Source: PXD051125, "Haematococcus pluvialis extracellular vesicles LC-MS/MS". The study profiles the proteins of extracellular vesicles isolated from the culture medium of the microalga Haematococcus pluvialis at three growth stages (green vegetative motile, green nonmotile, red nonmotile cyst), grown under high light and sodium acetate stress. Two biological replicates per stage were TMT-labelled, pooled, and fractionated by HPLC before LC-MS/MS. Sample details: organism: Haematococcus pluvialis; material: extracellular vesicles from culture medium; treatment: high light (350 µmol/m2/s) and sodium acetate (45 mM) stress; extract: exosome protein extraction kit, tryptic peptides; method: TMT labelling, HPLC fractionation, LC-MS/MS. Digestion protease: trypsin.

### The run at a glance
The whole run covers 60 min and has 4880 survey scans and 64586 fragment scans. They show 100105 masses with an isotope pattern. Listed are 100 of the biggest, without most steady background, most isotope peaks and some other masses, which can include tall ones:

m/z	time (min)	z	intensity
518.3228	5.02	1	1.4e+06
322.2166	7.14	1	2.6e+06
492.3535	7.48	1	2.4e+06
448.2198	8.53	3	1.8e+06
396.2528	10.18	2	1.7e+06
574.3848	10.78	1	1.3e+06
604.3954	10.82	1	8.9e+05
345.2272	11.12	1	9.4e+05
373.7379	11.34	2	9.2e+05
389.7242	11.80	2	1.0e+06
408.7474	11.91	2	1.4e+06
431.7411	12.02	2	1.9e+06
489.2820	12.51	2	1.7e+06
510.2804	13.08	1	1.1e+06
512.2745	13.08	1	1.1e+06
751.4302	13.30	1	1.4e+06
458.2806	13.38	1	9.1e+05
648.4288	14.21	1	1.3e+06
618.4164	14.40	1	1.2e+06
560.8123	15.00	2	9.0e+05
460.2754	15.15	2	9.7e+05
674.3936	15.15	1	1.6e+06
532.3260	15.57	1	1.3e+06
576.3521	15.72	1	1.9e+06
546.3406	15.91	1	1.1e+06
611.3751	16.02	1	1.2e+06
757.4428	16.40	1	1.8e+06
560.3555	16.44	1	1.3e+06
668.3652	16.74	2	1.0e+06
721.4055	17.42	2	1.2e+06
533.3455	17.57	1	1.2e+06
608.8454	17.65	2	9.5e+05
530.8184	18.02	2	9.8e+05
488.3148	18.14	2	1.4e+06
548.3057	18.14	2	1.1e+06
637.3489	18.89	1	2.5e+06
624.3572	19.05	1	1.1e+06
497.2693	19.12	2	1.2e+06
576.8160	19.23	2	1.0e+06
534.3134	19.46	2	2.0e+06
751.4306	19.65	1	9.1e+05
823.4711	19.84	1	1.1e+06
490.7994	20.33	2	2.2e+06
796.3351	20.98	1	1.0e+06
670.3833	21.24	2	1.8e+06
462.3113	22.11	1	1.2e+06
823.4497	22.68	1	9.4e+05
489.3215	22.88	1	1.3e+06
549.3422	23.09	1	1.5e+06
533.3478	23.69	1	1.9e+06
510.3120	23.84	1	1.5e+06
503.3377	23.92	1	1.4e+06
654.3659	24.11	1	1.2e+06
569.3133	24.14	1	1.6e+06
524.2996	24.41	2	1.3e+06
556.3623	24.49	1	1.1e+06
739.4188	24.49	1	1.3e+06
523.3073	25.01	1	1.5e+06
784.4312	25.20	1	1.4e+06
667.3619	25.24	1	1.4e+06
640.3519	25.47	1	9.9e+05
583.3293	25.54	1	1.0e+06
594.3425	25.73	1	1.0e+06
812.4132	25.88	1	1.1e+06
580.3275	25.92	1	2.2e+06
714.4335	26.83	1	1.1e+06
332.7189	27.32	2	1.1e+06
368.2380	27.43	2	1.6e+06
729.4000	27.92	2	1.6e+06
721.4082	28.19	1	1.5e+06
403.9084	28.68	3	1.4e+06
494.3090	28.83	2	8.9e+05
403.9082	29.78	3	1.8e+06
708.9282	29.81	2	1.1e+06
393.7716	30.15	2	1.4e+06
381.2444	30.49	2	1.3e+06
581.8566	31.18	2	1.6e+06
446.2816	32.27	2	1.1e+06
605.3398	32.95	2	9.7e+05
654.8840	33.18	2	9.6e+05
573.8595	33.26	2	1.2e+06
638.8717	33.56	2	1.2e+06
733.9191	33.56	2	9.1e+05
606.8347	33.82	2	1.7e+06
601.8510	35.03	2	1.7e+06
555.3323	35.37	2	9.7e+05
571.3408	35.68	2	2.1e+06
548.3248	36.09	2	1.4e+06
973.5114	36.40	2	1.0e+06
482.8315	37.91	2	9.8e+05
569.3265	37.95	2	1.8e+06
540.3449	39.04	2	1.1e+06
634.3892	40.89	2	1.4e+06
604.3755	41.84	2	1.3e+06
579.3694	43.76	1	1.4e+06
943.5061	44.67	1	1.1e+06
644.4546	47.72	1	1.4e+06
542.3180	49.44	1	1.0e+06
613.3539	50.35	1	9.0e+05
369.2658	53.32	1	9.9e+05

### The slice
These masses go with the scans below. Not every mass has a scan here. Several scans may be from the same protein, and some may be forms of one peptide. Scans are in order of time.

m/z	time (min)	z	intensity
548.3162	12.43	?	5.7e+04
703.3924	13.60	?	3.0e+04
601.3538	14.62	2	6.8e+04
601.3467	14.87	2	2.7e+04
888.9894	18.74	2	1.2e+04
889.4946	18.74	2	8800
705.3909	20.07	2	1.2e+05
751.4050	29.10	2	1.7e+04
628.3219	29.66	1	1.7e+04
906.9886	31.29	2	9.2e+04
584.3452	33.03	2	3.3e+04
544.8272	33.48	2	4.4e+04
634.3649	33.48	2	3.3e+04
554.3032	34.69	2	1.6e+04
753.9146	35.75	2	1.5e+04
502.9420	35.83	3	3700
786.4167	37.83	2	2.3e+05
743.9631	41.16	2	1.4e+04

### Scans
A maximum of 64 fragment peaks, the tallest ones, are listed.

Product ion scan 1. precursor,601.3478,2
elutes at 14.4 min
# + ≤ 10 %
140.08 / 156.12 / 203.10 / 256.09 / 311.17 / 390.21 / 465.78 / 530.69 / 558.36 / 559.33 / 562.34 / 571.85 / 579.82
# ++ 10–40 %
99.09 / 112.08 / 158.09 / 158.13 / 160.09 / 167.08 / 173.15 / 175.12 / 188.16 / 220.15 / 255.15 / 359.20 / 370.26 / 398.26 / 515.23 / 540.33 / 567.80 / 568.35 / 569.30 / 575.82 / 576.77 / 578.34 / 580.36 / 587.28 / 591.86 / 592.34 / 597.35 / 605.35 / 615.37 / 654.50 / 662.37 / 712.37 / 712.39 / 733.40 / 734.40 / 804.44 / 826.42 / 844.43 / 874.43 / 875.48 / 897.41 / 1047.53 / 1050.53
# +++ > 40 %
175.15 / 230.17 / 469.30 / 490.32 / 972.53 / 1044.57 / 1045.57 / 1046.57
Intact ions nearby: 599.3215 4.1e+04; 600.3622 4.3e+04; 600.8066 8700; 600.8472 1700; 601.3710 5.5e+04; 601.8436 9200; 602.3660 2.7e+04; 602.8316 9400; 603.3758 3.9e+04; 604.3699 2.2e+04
Leading candidate: QLRAAGLPYGR
Estimated probability: 0.90
Competing matches: none
From: E3 ubiquitin-protein ligase listerin (HaLaN_26166, A0A6A0A5K8, Haematococcus lacustris)
Interpreted peaks: 175.12 [y1] | 398.26 [b3] | 469.30 [b4] | 540.33 [b5] | 592.34 [p-H2O++] | 597.35 [b6] | 605.35 [y5] | 662.37 [y6] | 733.40 [y7] | 804.44 [y8]

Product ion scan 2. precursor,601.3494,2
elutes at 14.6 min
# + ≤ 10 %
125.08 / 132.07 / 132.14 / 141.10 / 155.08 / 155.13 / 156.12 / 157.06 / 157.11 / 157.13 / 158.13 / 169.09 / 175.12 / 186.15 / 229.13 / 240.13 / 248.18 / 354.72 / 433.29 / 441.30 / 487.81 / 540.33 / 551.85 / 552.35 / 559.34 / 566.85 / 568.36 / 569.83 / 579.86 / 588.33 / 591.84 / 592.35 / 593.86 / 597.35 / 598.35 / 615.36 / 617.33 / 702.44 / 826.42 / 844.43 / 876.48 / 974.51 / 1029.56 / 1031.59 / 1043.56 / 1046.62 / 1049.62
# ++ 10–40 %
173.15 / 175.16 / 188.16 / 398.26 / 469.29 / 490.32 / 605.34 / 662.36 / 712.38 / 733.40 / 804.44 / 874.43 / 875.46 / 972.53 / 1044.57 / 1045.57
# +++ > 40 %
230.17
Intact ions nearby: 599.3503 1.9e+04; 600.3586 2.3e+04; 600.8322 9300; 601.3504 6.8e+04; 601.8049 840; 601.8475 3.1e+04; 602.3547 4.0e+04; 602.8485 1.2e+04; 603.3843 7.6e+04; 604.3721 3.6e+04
Same precursor as scan 1 and at about the same time. The peaks in common include scan 1's b4, b5, b6, y1, y5, y6, y7 and y8.
Leading candidate: QLRAAGLPYGR
Estimated probability: 0.90
Competing matches: none
From: E3 ubiquitin-protein ligase listerin (HaLaN_26166, A0A6A0A5K8, Haematococcus lacustris)
Interpreted peaks: 175.12 [y1] | 398.26 [b3] | 469.29 [b4] | 540.33 [b5] | 592.35 [p-H2O++] | 597.35 [b6] | 605.34 [y5] | 662.36 [y6] | 733.40 [y7] | 804.44 [y8]

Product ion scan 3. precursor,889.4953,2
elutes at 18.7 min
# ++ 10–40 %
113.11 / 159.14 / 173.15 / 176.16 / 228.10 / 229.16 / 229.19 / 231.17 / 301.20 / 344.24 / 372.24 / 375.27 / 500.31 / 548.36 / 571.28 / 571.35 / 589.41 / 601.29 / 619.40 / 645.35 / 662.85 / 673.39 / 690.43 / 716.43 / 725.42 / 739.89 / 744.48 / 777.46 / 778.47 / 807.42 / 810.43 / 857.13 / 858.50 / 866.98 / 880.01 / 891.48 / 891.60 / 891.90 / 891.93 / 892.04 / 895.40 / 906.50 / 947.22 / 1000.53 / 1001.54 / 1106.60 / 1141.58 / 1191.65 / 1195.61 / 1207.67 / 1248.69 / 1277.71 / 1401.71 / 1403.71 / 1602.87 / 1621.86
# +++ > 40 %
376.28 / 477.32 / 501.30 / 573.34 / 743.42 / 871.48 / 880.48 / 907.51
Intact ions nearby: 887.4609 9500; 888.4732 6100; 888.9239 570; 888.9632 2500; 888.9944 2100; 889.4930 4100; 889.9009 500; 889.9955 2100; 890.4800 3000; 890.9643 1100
Leading candidate: [+229.1629]-AAQATAQESAAATK[+229.1629] via the M+1 peak
Estimated probability: 0.99
Competing matches: none
From: Uncharacterized protein (HaLaN_16279, A0A699ZKL3, Haematococcus lacustris)
Interpreted peaks: 301.20 [b1] | 344.24 [a2] | 372.24 [b2] | 376.28 [y1] | 477.32 [y2] | 500.31 [b3] | 548.36 [y3] | 619.40 [y4] | 690.43 [y5] | 725.42 [b6-H2O] | 743.42 [b6] | 777.46 [y6] | 871.48 [b7] | 880.01 [p-H2O++] | 880.48 [p-NH3++] | 906.50 [y7] | 1000.53 [b8] | 1001.54 [b8 isotope] | 1141.58 [b10-NH3] | 1277.71 [y11] | 1401.71 [b13]

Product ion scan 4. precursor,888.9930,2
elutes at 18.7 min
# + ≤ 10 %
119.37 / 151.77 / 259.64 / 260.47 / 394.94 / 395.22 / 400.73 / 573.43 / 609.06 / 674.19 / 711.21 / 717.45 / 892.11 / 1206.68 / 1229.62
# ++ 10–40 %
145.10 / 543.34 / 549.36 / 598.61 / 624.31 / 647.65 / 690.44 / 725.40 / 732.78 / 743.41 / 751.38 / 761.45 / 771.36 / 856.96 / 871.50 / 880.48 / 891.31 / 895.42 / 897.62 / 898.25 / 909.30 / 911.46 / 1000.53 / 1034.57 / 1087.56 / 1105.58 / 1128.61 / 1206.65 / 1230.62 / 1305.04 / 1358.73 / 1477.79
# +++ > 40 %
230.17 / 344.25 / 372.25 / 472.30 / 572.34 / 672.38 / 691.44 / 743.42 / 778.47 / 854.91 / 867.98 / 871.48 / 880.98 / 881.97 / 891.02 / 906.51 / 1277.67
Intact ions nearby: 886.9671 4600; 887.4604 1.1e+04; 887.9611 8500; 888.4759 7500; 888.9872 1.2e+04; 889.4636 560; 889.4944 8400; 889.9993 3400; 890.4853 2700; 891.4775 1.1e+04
Leading candidate: [+229.1629]-AAQATAQESAAATK[+229.1629]
Estimated probability: 0.99
Competing matches: none
From: Uncharacterized protein (HaLaN_16279, A0A699ZKL3, Haematococcus lacustris)
Interpreted peaks: 230.17 [tag ion] | 344.25 [a2] | 372.25 [b2] | 472.30 [a3] | 672.38 [b5] | 690.44 [y5] | 725.40 [b6-H2O] | 743.42 [b6] | 871.48 [b7] | 880.48 [p-NH3++] | 880.98 [p-NH3++ isotope] | 906.51 [y7] | 1000.53 [b8] | 1034.57 [y8] | 1087.56 [b9] | 1206.65 [y10] | 1229.62 [b11] | 1277.67 [y11]

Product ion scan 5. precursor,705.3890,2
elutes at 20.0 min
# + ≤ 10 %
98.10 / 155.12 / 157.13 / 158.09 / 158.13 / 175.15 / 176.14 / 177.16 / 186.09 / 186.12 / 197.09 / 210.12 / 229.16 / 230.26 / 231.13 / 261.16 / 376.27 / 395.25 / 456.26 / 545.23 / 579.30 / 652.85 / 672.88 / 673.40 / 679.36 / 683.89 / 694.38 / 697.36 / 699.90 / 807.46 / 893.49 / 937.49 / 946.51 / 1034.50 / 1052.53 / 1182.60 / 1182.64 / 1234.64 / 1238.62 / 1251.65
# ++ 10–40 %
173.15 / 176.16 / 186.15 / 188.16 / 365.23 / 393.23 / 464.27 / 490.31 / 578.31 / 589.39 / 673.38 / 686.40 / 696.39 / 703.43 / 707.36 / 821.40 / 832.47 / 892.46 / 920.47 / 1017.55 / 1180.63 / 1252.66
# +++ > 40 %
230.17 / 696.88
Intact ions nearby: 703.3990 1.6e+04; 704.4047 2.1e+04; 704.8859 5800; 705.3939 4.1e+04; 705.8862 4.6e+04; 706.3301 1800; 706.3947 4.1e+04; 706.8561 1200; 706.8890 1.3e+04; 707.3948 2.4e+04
Leading candidate: [+229.1629]-YANENVNK[+229.1629]
Estimated probability: 0.99
Competing matches: none
From: GTP-binding protein YPTC1 (HaLaN_01048, A0A699YAQ7, Haematococcus lacustris)
Interpreted peaks: 158.09 [int. AN-CO] | 186.09 [int. AN] | 230.17 [tag ion] | 365.23 [a1] | 376.27 [y1] | 393.23 [b1] | 464.27 [b2] | 490.31 [y2] | 578.31 [b3] | 589.39 [y3] | 679.36 [a4] | 686.40 [y4-NH3] | 696.39 [p-H2O++] | 696.88 [p-NH3++] | 703.43 [y4] | 707.36 [b4] | 821.40 [b5] | 832.47 [y5] | 920.47 [b6] | 946.51 [y6] | 1017.55 [y7] | 1034.50 [b7]

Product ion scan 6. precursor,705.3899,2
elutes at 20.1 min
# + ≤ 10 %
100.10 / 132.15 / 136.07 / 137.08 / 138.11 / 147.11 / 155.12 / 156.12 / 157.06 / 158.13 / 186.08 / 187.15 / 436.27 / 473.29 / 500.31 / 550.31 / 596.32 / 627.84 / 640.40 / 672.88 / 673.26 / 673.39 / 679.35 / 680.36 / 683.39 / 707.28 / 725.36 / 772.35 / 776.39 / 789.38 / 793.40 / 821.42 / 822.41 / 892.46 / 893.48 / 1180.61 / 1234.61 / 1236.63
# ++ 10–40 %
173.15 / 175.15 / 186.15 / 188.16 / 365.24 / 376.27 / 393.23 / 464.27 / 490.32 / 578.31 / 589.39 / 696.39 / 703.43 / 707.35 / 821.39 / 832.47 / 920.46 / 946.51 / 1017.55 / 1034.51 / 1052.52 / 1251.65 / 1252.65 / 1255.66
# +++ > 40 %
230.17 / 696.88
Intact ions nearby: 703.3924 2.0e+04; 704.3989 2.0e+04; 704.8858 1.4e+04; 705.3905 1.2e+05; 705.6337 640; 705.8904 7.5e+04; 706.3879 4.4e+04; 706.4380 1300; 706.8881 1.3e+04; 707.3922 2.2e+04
Same precursor as scan 5 and at about the same time. The peaks in common include scan 5's b7, y1, y2, y3, y4, y5, y6 and y7.
Leading candidate: [+229.1629]-YANENVNK[+229.1629]
Estimated probability: 0.99
Competing matches: none
From: GTP-binding protein YPTC1 (HaLaN_01048, A0A699YAQ7, Haematococcus lacustris)
Interpreted peaks: 136.07 [imm(Y)] | 230.17 [tag ion] | 365.24 [a1] | 376.27 [y1] | 393.23 [b1] | 436.27 [a2] | 464.27 [b2] | 473.29 [y2-NH3] | 490.32 [y2] | 550.31 [a3] | 578.31 [b3] | 589.39 [y3] | 679.35 [a4] | 696.39 [p-H2O++] | 696.88 [p-NH3++] | 703.43 [y4] | 707.35 [b4] | 793.40 [a5] | 821.39 [b5] | 832.47 [y5] | 892.46 [a6] | 920.46 [b6] | 946.51 [y6] | 1017.55 [y7] | 1034.51 [b7]

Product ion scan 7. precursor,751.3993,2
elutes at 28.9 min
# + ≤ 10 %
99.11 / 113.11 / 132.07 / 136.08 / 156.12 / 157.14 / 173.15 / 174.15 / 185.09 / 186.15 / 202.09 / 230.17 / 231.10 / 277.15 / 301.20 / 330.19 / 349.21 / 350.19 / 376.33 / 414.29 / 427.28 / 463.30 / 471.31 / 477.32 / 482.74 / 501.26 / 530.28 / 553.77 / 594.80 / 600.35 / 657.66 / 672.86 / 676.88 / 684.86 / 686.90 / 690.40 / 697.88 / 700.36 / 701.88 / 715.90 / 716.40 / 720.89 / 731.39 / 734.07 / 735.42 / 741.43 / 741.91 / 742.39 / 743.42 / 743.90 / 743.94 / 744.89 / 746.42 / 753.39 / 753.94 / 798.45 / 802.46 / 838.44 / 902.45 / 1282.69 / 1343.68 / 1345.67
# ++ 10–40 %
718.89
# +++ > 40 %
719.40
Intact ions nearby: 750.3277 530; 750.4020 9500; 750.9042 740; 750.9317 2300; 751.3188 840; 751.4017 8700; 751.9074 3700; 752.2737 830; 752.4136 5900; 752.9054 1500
Leading candidate: [+229.1629]-ALADYM[+15.9949]ESK[+229.1629]
Estimated probability: 0.90
Competing matches: none
From: Uncharacterized protein (HaLaN_11750, A0A699Z0I4, Haematococcus lacustris)
Interpreted peaks: 136.08 [imm(Y)] | 230.17 [tag ion] | 301.20 [b1] | 414.29 [b2] | 463.30 [y2] | 600.35 [b4] | 719.40 [p-CH4SO++] | 742.39 [p-H2O++] | 838.44 [y5-CH4SO] | 902.45 [y5]

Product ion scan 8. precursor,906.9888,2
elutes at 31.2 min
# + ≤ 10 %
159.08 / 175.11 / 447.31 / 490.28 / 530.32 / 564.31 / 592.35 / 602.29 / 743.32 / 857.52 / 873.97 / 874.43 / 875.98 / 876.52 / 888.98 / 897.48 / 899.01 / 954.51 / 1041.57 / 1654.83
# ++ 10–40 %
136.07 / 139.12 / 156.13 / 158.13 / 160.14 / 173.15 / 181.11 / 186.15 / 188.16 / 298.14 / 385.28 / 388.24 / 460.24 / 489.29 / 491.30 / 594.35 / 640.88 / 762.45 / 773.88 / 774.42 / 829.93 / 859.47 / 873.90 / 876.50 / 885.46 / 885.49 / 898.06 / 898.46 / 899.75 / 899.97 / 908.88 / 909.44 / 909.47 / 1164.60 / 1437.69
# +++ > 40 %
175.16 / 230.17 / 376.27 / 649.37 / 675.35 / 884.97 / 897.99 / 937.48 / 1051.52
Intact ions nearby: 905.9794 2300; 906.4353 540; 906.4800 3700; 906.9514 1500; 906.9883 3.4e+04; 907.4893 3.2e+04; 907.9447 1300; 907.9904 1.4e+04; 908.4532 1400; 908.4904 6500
Leading candidate: [+229.1629]-GTTGEVYNIGTDK[+229.1629]
Estimated probability: 0.99
Competing matches: none
From: NAD(P)-bd_dom domain-containing protein (HaLaN_26525, A0A6A0A6E5, Haematococcus lacustris)
Interpreted peaks: 159.08 [int. TG] | 230.17 [tag ion] | 376.27 [y1] | 388.24 [b2] | 489.29 [b3] | 491.30 [y2] | 592.35 [y3] | 649.37 [y4] | 675.35 [b5] | 762.45 [y5] | 774.42 [b6] | 859.47 [y6-NH3] | 876.50 [y6] | 897.99 [p-H2O++] | 898.46 [p-NH3++] | 937.48 [b7] | 1051.52 [b8] | 1164.60 [b9] | 1437.69 [b12]

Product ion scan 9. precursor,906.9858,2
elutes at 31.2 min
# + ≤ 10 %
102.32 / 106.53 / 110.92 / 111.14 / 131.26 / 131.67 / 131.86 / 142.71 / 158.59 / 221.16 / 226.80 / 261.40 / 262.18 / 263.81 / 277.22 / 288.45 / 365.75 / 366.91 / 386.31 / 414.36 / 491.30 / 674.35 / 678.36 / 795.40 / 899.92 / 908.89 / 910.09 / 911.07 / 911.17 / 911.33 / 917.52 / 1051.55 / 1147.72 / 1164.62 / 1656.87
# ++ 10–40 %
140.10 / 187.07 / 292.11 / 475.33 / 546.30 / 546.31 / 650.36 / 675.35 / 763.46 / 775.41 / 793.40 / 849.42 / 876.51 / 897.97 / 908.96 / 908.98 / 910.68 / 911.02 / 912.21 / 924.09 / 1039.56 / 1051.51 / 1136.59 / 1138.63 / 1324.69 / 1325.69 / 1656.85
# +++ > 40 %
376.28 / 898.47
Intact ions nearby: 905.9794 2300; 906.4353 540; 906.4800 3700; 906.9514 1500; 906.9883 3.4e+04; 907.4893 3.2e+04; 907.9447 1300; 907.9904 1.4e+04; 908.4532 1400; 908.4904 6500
The same precursor as scan 8 and at about the same time. Recurring here: scan 8's b5, b8, b9, y1, y2 and y6.
Leading candidate: [+229.1629]-GTTGEVYNIGTDK[+229.1629]
Estimated probability: 0.99
Competing matches: none
From: NAD(P)-bd_dom domain-containing protein (HaLaN_26525, A0A6A0A6E5, Haematococcus lacustris)
Interpreted peaks: 187.07 [int. GE] | 376.28 [y1] | 491.30 [y2] | 546.31 [b4] | 675.35 [b5] | 876.51 [y6] | 897.97 [p-H2O++] | 898.47 [p-NH3++] | 1039.56 [y7] | 1051.51 [b8] | 1138.63 [y8] | 1164.62 [b9] | 1324.69 [y10] | 1325.69 [y10 isotope]

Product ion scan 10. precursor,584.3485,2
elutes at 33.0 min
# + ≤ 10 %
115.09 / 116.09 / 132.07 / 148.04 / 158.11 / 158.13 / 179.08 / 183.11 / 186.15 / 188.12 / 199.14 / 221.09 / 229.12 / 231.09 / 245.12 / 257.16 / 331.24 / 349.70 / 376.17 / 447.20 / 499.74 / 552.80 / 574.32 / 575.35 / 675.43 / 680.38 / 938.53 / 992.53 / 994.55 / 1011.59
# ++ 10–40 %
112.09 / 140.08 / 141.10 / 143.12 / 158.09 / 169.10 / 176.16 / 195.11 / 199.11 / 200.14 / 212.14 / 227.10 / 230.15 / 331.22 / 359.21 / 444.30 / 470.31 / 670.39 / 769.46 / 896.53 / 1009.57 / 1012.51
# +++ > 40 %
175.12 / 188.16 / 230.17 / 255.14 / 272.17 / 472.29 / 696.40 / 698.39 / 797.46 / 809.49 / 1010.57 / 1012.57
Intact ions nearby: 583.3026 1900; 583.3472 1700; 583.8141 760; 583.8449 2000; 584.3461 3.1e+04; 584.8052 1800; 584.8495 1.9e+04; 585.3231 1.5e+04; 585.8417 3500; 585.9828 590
Leading candidate: [+229.1629]-EIPEVVPR
Estimated probability: 0.99
Competing matches: none
From: E3 ubiquitin-protein ligase listerin (HaLaN_26166, A0A6A0A5K8, Haematococcus lacustris)
Interpreted peaks: 112.09 [imm(R-NH3)] | 158.09 [y1-NH3] | 175.12 [y1] | 199.11 [int. PE-CO] | 199.14 [int. VV] | 227.10 [int. PE] | 229.12 [int. EV] | 230.17 [tag ion] | 255.14 [y2-NH3] | 272.17 [y2] | 359.21 [b1] | 444.30 [a2] | 470.31 [y4] | 472.29 [b2] | 575.35 [p-H2O++] | 670.39 [a4] | 680.38 [b4-H2O] | 696.40 [y6] | 698.39 [b4] | 769.46 [a5] | 797.46 [b5] | 809.49 [y7] | 896.53 [b6]

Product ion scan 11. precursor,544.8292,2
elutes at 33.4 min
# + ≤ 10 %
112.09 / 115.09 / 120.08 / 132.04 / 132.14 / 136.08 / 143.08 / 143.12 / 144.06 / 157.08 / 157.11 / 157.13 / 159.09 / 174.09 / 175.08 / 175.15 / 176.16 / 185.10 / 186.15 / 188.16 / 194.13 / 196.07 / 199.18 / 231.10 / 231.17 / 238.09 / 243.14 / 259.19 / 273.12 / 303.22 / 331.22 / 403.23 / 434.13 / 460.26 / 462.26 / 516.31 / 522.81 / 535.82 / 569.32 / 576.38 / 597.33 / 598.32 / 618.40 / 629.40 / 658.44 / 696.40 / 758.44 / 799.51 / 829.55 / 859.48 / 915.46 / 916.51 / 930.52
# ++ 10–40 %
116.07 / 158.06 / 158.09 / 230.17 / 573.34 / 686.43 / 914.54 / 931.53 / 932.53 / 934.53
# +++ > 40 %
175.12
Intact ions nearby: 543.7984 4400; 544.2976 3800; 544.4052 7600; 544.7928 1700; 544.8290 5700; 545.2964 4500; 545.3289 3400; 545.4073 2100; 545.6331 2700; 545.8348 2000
Leading candidate: [+229.1629]-TELLIDR
Estimated probability: 0.95
Competing matches: none
From: ethanolamine kinase (HaLaN_15632, A0A699ZAR8, Haematococcus lacustris)
Interpreted peaks: 112.09 [imm(R-NH3)] | 157.11 [y1-H2O] | 158.09 [y1-NH3] | 175.12 [y1] | 230.17 [tag ion] | 273.12 [y2-NH3] | 303.22 [a1] | 331.22 [b1] | 403.23 [y3] | 460.26 [b2] | 516.31 [y4] | 535.82 [p-H2O++] | 573.34 [b3] | 629.40 [y5] | 658.44 [a4] | 686.43 [b4] | 758.44 [y6] | 799.51 [b5] | 914.54 [b6]

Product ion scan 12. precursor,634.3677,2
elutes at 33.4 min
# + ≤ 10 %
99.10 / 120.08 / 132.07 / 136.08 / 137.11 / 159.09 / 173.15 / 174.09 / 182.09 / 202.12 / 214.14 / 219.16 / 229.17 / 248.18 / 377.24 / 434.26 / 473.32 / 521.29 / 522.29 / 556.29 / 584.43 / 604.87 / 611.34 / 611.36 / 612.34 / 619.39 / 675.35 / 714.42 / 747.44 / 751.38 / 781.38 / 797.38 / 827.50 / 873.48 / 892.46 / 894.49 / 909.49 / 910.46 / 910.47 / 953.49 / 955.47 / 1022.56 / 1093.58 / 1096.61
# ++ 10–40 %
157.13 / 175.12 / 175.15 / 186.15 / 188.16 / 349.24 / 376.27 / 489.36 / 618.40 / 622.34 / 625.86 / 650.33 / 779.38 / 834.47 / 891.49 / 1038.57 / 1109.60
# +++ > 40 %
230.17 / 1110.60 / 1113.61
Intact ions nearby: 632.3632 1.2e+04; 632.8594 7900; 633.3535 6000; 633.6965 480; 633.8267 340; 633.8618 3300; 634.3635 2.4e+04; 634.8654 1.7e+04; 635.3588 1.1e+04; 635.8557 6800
Leading candidate: [+229.1629]-FGSEELK[+229.1629]
Estimated probability: 0.99
Competing matches: none
From: DUF1232 domain-containing protein (HaLaN_23345, A0A699ZTW8, Haematococcus lacustris)
Interpreted peaks: 120.08 [imm(F)] | 230.17 [tag ion] | 349.24 [a1] | 376.27 [y1] | 377.24 [b1] | 434.26 [b2] | 489.36 [y2] | 521.29 [b3] | 618.40 [y3] | 622.34 [a4] | 625.86 [p-NH3++] | 650.33 [b4] | 747.44 [y4] | 751.38 [a5] | 779.38 [b5] | 834.47 [y5] | 873.48 [y6-H2O] | 891.49 [y6] | 892.46 [b6]

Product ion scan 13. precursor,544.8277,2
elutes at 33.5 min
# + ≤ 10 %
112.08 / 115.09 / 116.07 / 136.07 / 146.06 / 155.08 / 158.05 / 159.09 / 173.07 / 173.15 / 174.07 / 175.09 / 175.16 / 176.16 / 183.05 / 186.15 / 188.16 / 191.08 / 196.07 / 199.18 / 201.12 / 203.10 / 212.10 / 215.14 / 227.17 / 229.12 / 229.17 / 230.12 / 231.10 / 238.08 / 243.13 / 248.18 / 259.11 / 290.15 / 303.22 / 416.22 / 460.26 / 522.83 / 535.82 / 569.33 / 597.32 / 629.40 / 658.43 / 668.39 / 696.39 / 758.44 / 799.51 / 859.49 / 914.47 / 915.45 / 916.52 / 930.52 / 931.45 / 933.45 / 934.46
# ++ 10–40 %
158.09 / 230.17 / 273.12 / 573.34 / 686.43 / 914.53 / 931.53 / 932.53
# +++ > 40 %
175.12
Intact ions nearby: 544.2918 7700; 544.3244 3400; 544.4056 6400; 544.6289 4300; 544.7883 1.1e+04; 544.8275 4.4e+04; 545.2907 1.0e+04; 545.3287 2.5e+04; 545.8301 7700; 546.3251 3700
The same precursor as scan 11 and at about the same time. Shared peaks include that scan's b2, b3, b4, b5, b6, y1, y5 and y6.
Leading candidate: [+229.1629]-TELLIDR
Estimated probability: 0.98
Competing matches: none
From: ethanolamine kinase (HaLaN_15632, A0A699ZAR8, Haematococcus lacustris)
Interpreted peaks: 112.08 [imm(R-NH3)] | 158.09 [y1-NH3] | 175.12 [y1] | 199.18 [int. LL-CO] | 201.12 [int. ID-CO] | 215.14 [int. EL-CO] | 227.17 [int. LL] | 229.12 [int. ID] | 230.17 [tag ion] | 243.13 [int. EL] | 273.12 [y2-NH3] | 290.15 [y2] | 303.22 [a1] | 460.26 [b2] | 535.82 [p-H2O++] | 573.34 [b3] | 629.40 [y5] | 658.43 [a4] | 686.43 [b4] | 758.44 [y6] | 799.51 [b5] | 914.53 [b6]

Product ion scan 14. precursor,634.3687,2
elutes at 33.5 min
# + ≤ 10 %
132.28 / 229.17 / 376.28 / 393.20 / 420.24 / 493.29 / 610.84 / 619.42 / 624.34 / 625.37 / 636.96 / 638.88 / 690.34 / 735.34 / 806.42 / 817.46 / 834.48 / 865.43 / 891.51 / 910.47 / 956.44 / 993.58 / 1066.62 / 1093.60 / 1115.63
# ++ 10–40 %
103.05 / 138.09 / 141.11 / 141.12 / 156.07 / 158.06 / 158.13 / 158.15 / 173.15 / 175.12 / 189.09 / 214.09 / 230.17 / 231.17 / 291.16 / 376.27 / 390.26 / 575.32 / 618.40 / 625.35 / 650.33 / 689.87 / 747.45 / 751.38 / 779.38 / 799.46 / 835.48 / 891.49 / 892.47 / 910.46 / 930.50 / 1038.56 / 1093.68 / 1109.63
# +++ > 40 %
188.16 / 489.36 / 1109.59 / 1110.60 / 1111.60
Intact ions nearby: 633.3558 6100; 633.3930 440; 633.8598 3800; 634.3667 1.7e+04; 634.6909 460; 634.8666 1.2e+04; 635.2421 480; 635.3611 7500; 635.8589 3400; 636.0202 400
The same precursor as scan 12 and at about the same time. The peaks in common include scan 12's b5, b6, y1, y2, y3, y4, y5 and y6.
Leading candidate: [+229.1629]-FGSEELK[+229.1629]
Estimated probability: 0.98
Competing matches: none
From: DUF1232 domain-containing protein (HaLaN_23345, A0A699ZTW8, Haematococcus lacustris)
Interpreted peaks: 230.17 [tag ion] | 376.28 [y1] | 489.36 [y2] | 493.29 [a3] | 618.40 [y3] | 625.37 [p-H2O++] | 650.33 [b4] | 747.45 [y4] | 751.38 [a5] | 779.38 [b5] | 817.46 [y5-NH3] | 834.48 [y5] | 891.49 [y6] | 892.47 [b6]

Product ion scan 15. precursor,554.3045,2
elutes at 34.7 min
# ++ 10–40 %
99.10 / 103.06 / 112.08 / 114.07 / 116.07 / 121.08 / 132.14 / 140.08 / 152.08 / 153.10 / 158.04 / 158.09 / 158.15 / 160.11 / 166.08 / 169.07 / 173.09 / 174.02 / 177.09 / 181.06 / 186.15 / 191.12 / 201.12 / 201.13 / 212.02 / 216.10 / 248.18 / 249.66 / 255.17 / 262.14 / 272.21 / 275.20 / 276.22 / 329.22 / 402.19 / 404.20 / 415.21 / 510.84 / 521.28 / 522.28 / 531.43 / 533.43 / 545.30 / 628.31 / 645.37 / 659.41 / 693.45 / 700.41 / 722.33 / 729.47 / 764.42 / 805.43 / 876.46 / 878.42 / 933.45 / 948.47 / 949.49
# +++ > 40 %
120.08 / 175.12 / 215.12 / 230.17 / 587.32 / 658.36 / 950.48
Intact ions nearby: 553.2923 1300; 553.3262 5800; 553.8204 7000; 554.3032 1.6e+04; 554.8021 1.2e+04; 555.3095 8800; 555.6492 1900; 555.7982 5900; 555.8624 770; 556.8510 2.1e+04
Leading candidate: [+229.1629]-DLEAFAGR
Estimated probability: 0.55
Competing matches: anything else, probability 0.45
From: Uncharacterized protein (HaLaN_11750, A0A699Z0I4, Haematococcus lacustris), if the peptide is right
Interpreted peaks: 120.08 [imm(F)] | 158.09 [y1-NH3] | 175.12 [y1] | 215.12 [y2-NH3] | 230.17 [tag ion] | 521.28 [y5] | 545.30 [p-H2O++] | 587.32 [b3] | 658.36 [b4] | 805.43 [b5] | 876.46 [b6]

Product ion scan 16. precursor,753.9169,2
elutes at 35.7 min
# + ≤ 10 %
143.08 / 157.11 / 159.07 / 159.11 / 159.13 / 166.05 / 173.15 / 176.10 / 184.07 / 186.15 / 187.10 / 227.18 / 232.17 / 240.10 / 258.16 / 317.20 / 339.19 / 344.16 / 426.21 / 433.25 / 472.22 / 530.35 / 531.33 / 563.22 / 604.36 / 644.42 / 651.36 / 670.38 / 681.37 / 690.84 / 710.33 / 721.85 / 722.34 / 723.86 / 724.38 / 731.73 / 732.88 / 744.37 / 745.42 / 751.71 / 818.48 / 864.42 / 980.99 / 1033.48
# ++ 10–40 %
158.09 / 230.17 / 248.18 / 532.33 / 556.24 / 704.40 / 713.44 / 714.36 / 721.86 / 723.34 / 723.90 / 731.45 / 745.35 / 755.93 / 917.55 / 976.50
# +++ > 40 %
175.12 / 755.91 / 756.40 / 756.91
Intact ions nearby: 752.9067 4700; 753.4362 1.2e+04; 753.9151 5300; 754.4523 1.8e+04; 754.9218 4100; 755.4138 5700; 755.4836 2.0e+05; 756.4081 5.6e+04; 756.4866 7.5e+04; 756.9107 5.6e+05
Leading candidate: [+229.1629]-STLLSSVTGQER
Estimated probability: 0.99
Competing matches: none
From: THO complex subunit 5 (HaLaN_05420, A0A699YLF7, Haematococcus lacustris)
Interpreted peaks: 157.11 [y1-H2O] | 158.09 [y1-NH3] | 175.12 [y1] | 317.20 [b1] | 472.22 [y4-NH3] | 531.33 [b3] | 644.42 [b4] | 713.44 [b5-H2O] | 731.45 [b5] | 818.48 [b6] | 917.55 [b7] | 976.50 [y9]

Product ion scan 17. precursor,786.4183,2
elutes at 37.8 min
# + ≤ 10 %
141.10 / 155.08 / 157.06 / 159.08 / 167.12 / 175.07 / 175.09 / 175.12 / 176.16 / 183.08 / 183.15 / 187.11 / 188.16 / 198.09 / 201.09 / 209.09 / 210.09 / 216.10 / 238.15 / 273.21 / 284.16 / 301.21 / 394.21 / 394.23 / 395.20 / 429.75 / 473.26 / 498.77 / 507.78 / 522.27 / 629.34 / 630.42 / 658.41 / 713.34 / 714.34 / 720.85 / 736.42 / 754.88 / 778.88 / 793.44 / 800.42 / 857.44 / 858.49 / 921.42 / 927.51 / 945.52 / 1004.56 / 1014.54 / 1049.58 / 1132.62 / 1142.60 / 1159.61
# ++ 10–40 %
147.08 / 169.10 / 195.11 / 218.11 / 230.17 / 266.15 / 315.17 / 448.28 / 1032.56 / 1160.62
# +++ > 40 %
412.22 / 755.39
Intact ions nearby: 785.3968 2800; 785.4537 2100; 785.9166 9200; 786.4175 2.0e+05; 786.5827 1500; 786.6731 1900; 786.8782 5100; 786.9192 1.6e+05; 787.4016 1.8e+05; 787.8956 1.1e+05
Leading candidate: [+229.1629]-AFPIEASSQPPAQ
Estimated probability: 0.99
Competing matches: none
From: Uncharacterized protein (HaLaN_05293, A0A699YQK3, Haematococcus lacustris)
Interpreted peaks: 141.10 [int. PA-CO] | 147.08 [y1] | 157.06 [int. SS-H2O] | 159.08 [int. AS] | 167.12 [int. PP-CO] | 169.10 [int. PA] | 175.07 [int. SS] | 195.11 [int. PP] | 198.09 [int. SQ-H2O] | 201.09 [y2-NH3] | 216.10 [int. SQ] | 218.11 [y2] | 230.17 [tag ion] | 266.15 [int. PPA] | 273.21 [a1] | 301.21 [b1] | 315.17 [y3] | 394.21 [y4-H2O] | 412.22 [y4] | 448.28 [b2] | 630.42 [a4] | 658.41 [b4] | 714.34 [y7] | 858.49 [b6] | 927.51 [b7-H2O] | 945.52 [b7] | 1004.56 [a8] | 1014.54 [b8-H2O] | 1032.56 [b8] | 1132.62 [a9] | 1142.60 [b9-H2O] | 1160.62 [b9]

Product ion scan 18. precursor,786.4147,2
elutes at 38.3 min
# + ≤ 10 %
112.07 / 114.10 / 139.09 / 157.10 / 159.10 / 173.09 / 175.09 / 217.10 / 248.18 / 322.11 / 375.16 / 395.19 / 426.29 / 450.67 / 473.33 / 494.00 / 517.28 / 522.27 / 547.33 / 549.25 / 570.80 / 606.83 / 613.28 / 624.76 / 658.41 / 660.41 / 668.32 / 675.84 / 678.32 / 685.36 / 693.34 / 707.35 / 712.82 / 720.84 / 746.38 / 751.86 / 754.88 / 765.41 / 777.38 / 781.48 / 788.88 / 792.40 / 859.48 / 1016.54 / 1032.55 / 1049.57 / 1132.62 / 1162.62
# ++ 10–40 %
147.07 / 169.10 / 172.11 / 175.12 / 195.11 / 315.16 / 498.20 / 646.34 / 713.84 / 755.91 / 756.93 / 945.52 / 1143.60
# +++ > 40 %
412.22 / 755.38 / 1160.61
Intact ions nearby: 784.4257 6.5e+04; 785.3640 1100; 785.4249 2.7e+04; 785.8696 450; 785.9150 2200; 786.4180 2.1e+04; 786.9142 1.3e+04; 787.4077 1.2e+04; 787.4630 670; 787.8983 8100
The same precursor as scan 17. The peaks in common include scan 17's b4, b7, b8, b9, y1, y3 and y4.
Leading candidate: [+229.1629]-AFPIEASSQPPAQ
Estimated probability: 0.99
Competing matches: none
From: Uncharacterized protein (HaLaN_05293, A0A699YQK3, Haematococcus lacustris)
Interpreted peaks: 147.07 [y1] | 315.16 [y3] | 395.19 [y4-NH3] | 412.22 [y4] | 658.41 [b4] | 945.52 [b7] | 1032.55 [b8] | 1132.62 [a9] | 1143.60 [b9-NH3] | 1160.61 [b9]

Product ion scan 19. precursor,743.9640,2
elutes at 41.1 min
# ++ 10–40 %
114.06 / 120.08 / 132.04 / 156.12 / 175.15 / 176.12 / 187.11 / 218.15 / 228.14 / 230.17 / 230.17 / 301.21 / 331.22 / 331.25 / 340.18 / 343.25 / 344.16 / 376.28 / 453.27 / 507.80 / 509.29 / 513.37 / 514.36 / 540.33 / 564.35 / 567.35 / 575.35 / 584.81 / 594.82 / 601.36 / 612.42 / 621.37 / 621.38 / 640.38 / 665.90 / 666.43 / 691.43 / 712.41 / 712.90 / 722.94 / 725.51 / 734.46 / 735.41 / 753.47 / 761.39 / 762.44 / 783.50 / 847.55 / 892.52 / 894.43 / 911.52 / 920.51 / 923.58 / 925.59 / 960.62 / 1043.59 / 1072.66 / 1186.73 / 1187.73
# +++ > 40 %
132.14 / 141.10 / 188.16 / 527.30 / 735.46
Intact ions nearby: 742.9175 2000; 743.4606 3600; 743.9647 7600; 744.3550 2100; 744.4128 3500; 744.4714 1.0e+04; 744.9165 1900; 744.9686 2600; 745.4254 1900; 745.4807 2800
Leading candidate: [+229.1629]-APEILLGSTK[+229.1629]
Estimated probability: 0.99
Competing matches: none
From: Mitogen-activated protein kinase (HaLaN_31040, A0A6A0AG45, Haematococcus lacustris)
Interpreted peaks: 301.21 [b1] | 340.18 [int. PEI] | 376.28 [y1] | 453.27 [int. PEIL] | 509.29 [b3-H2O] | 527.30 [b3] | 564.35 [y3] | 621.38 [y4] | 640.38 [b4] | 734.46 [y5] | 735.46 [p-NH3++] | 753.47 [b5] | 847.55 [y6] | 923.58 [b7] | 960.62 [y7] | 1072.66 [y8-NH3] | 1186.73 [y9] | 1187.73 [y9 isotope]

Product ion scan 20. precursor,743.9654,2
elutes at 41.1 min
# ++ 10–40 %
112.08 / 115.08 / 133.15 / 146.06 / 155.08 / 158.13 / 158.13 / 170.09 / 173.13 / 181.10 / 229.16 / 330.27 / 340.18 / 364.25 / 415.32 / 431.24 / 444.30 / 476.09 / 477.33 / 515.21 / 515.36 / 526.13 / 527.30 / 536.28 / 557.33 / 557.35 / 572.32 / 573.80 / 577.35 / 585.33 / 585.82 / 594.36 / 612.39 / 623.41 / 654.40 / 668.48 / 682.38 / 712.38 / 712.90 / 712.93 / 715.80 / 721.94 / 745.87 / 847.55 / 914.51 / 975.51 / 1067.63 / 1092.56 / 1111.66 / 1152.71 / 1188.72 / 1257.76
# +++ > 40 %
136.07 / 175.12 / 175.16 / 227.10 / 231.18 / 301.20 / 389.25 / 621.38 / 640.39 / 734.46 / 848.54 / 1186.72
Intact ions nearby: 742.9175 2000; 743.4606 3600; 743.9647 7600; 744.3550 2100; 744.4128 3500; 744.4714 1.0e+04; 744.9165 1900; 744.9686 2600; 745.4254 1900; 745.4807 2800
The same precursor as scan 19 and at about the same time. Shared peaks include scan 19's b1, b3, b4, y4, y5, y6 and y9.
Leading candidate: [+229.1629]-APEILLGSTK[+229.1629]
Estimated probability: 0.99
Competing matches: none
From: Mitogen-activated protein kinase (HaLaN_31040, A0A6A0AG45, Haematococcus lacustris)
Interpreted peaks: 301.20 [b1] | 527.30 [b3] | 612.39 [a4] | 621.38 [y4] | 640.39 [b4] | 734.46 [y5] | 847.55 [y6] | 848.54 [b6-H2O] | 1111.66 [b9] | 1186.72 [y9]

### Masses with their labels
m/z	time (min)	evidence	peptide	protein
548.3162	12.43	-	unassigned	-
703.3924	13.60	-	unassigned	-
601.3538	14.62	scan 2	QLRAAGLPYGR	E3 ubiquitin-protein ligase listerin (A0A6A0A5K8)
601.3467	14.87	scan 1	QLRAAGLPYGR	E3 ubiquitin-protein ligase listerin (A0A6A0A5K8)
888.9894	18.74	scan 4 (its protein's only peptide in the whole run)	[+229.1629]-AAQATAQESAAATK[+229.1629]	Uncharacterized protein (A0A699ZKL3) (rests on one peptide)
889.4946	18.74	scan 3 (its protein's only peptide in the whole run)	[+229.1629]-AAQATAQESAAATK[+229.1629] via the M+1 peak	Uncharacterized protein (A0A699ZKL3) (rests on one peptide)
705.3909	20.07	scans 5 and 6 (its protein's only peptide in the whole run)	[+229.1629]-YANENVNK[+229.1629]	GTP-binding protein YPTC1 (A0A699YAQ7) (rests on one peptide)
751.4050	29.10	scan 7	[+229.1629]-ALADYM[+15.9949]ESK[+229.1629]	Uncharacterized protein (A0A699Z0I4)
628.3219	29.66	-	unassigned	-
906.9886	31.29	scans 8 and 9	[+229.1629]-GTTGEVYNIGTDK[+229.1629]	NAD(P)-bd_dom domain-containing protein (A0A6A0A6E5)
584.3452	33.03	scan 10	[+229.1629]-EIPEVVPR	E3 ubiquitin-protein ligase listerin (A0A6A0A5K8)
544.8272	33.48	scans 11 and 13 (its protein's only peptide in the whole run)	[+229.1629]-TELLIDR	ethanolamine kinase (A0A699ZAR8) (rests on one peptide)
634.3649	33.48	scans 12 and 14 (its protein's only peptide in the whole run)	[+229.1629]-FGSEELK[+229.1629]	DUF1232 domain-containing protein (A0A699ZTW8) (rests on one peptide)
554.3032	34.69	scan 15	[+229.1629]-DLEAFAGR (uncertain)	Uncharacterized protein (A0A699Z0I4), if the peptide is right
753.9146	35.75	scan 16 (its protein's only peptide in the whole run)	[+229.1629]-STLLSSVTGQER	THO complex subunit 5 (A0A699YLF7) (rests on one peptide)
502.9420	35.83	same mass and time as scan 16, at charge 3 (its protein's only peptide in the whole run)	[+229.1629]-STLLSSVTGQER	THO complex subunit 5 (A0A699YLF7) (rests on one peptide)
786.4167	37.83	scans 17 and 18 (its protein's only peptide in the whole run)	[+229.1629]-AFPIEASSQPPAQ	Uncharacterized protein (A0A699YQK3) (rests on one peptide)
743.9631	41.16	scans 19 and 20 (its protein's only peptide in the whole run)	[+229.1629]-APEILLGSTK[+229.1629]	Mitogen-activated protein kinase (A0A6A0AG45) (rests on one peptide)

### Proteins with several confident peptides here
- Scans 1, 2 and 10: 2 peptides of E3 ubiquitin-protein ligase listerin (HaLaN_26166, A0A6A0A5K8, Haematococcus lacustris). These scans cover residues 497-504 and 547-557 of its 712 residues.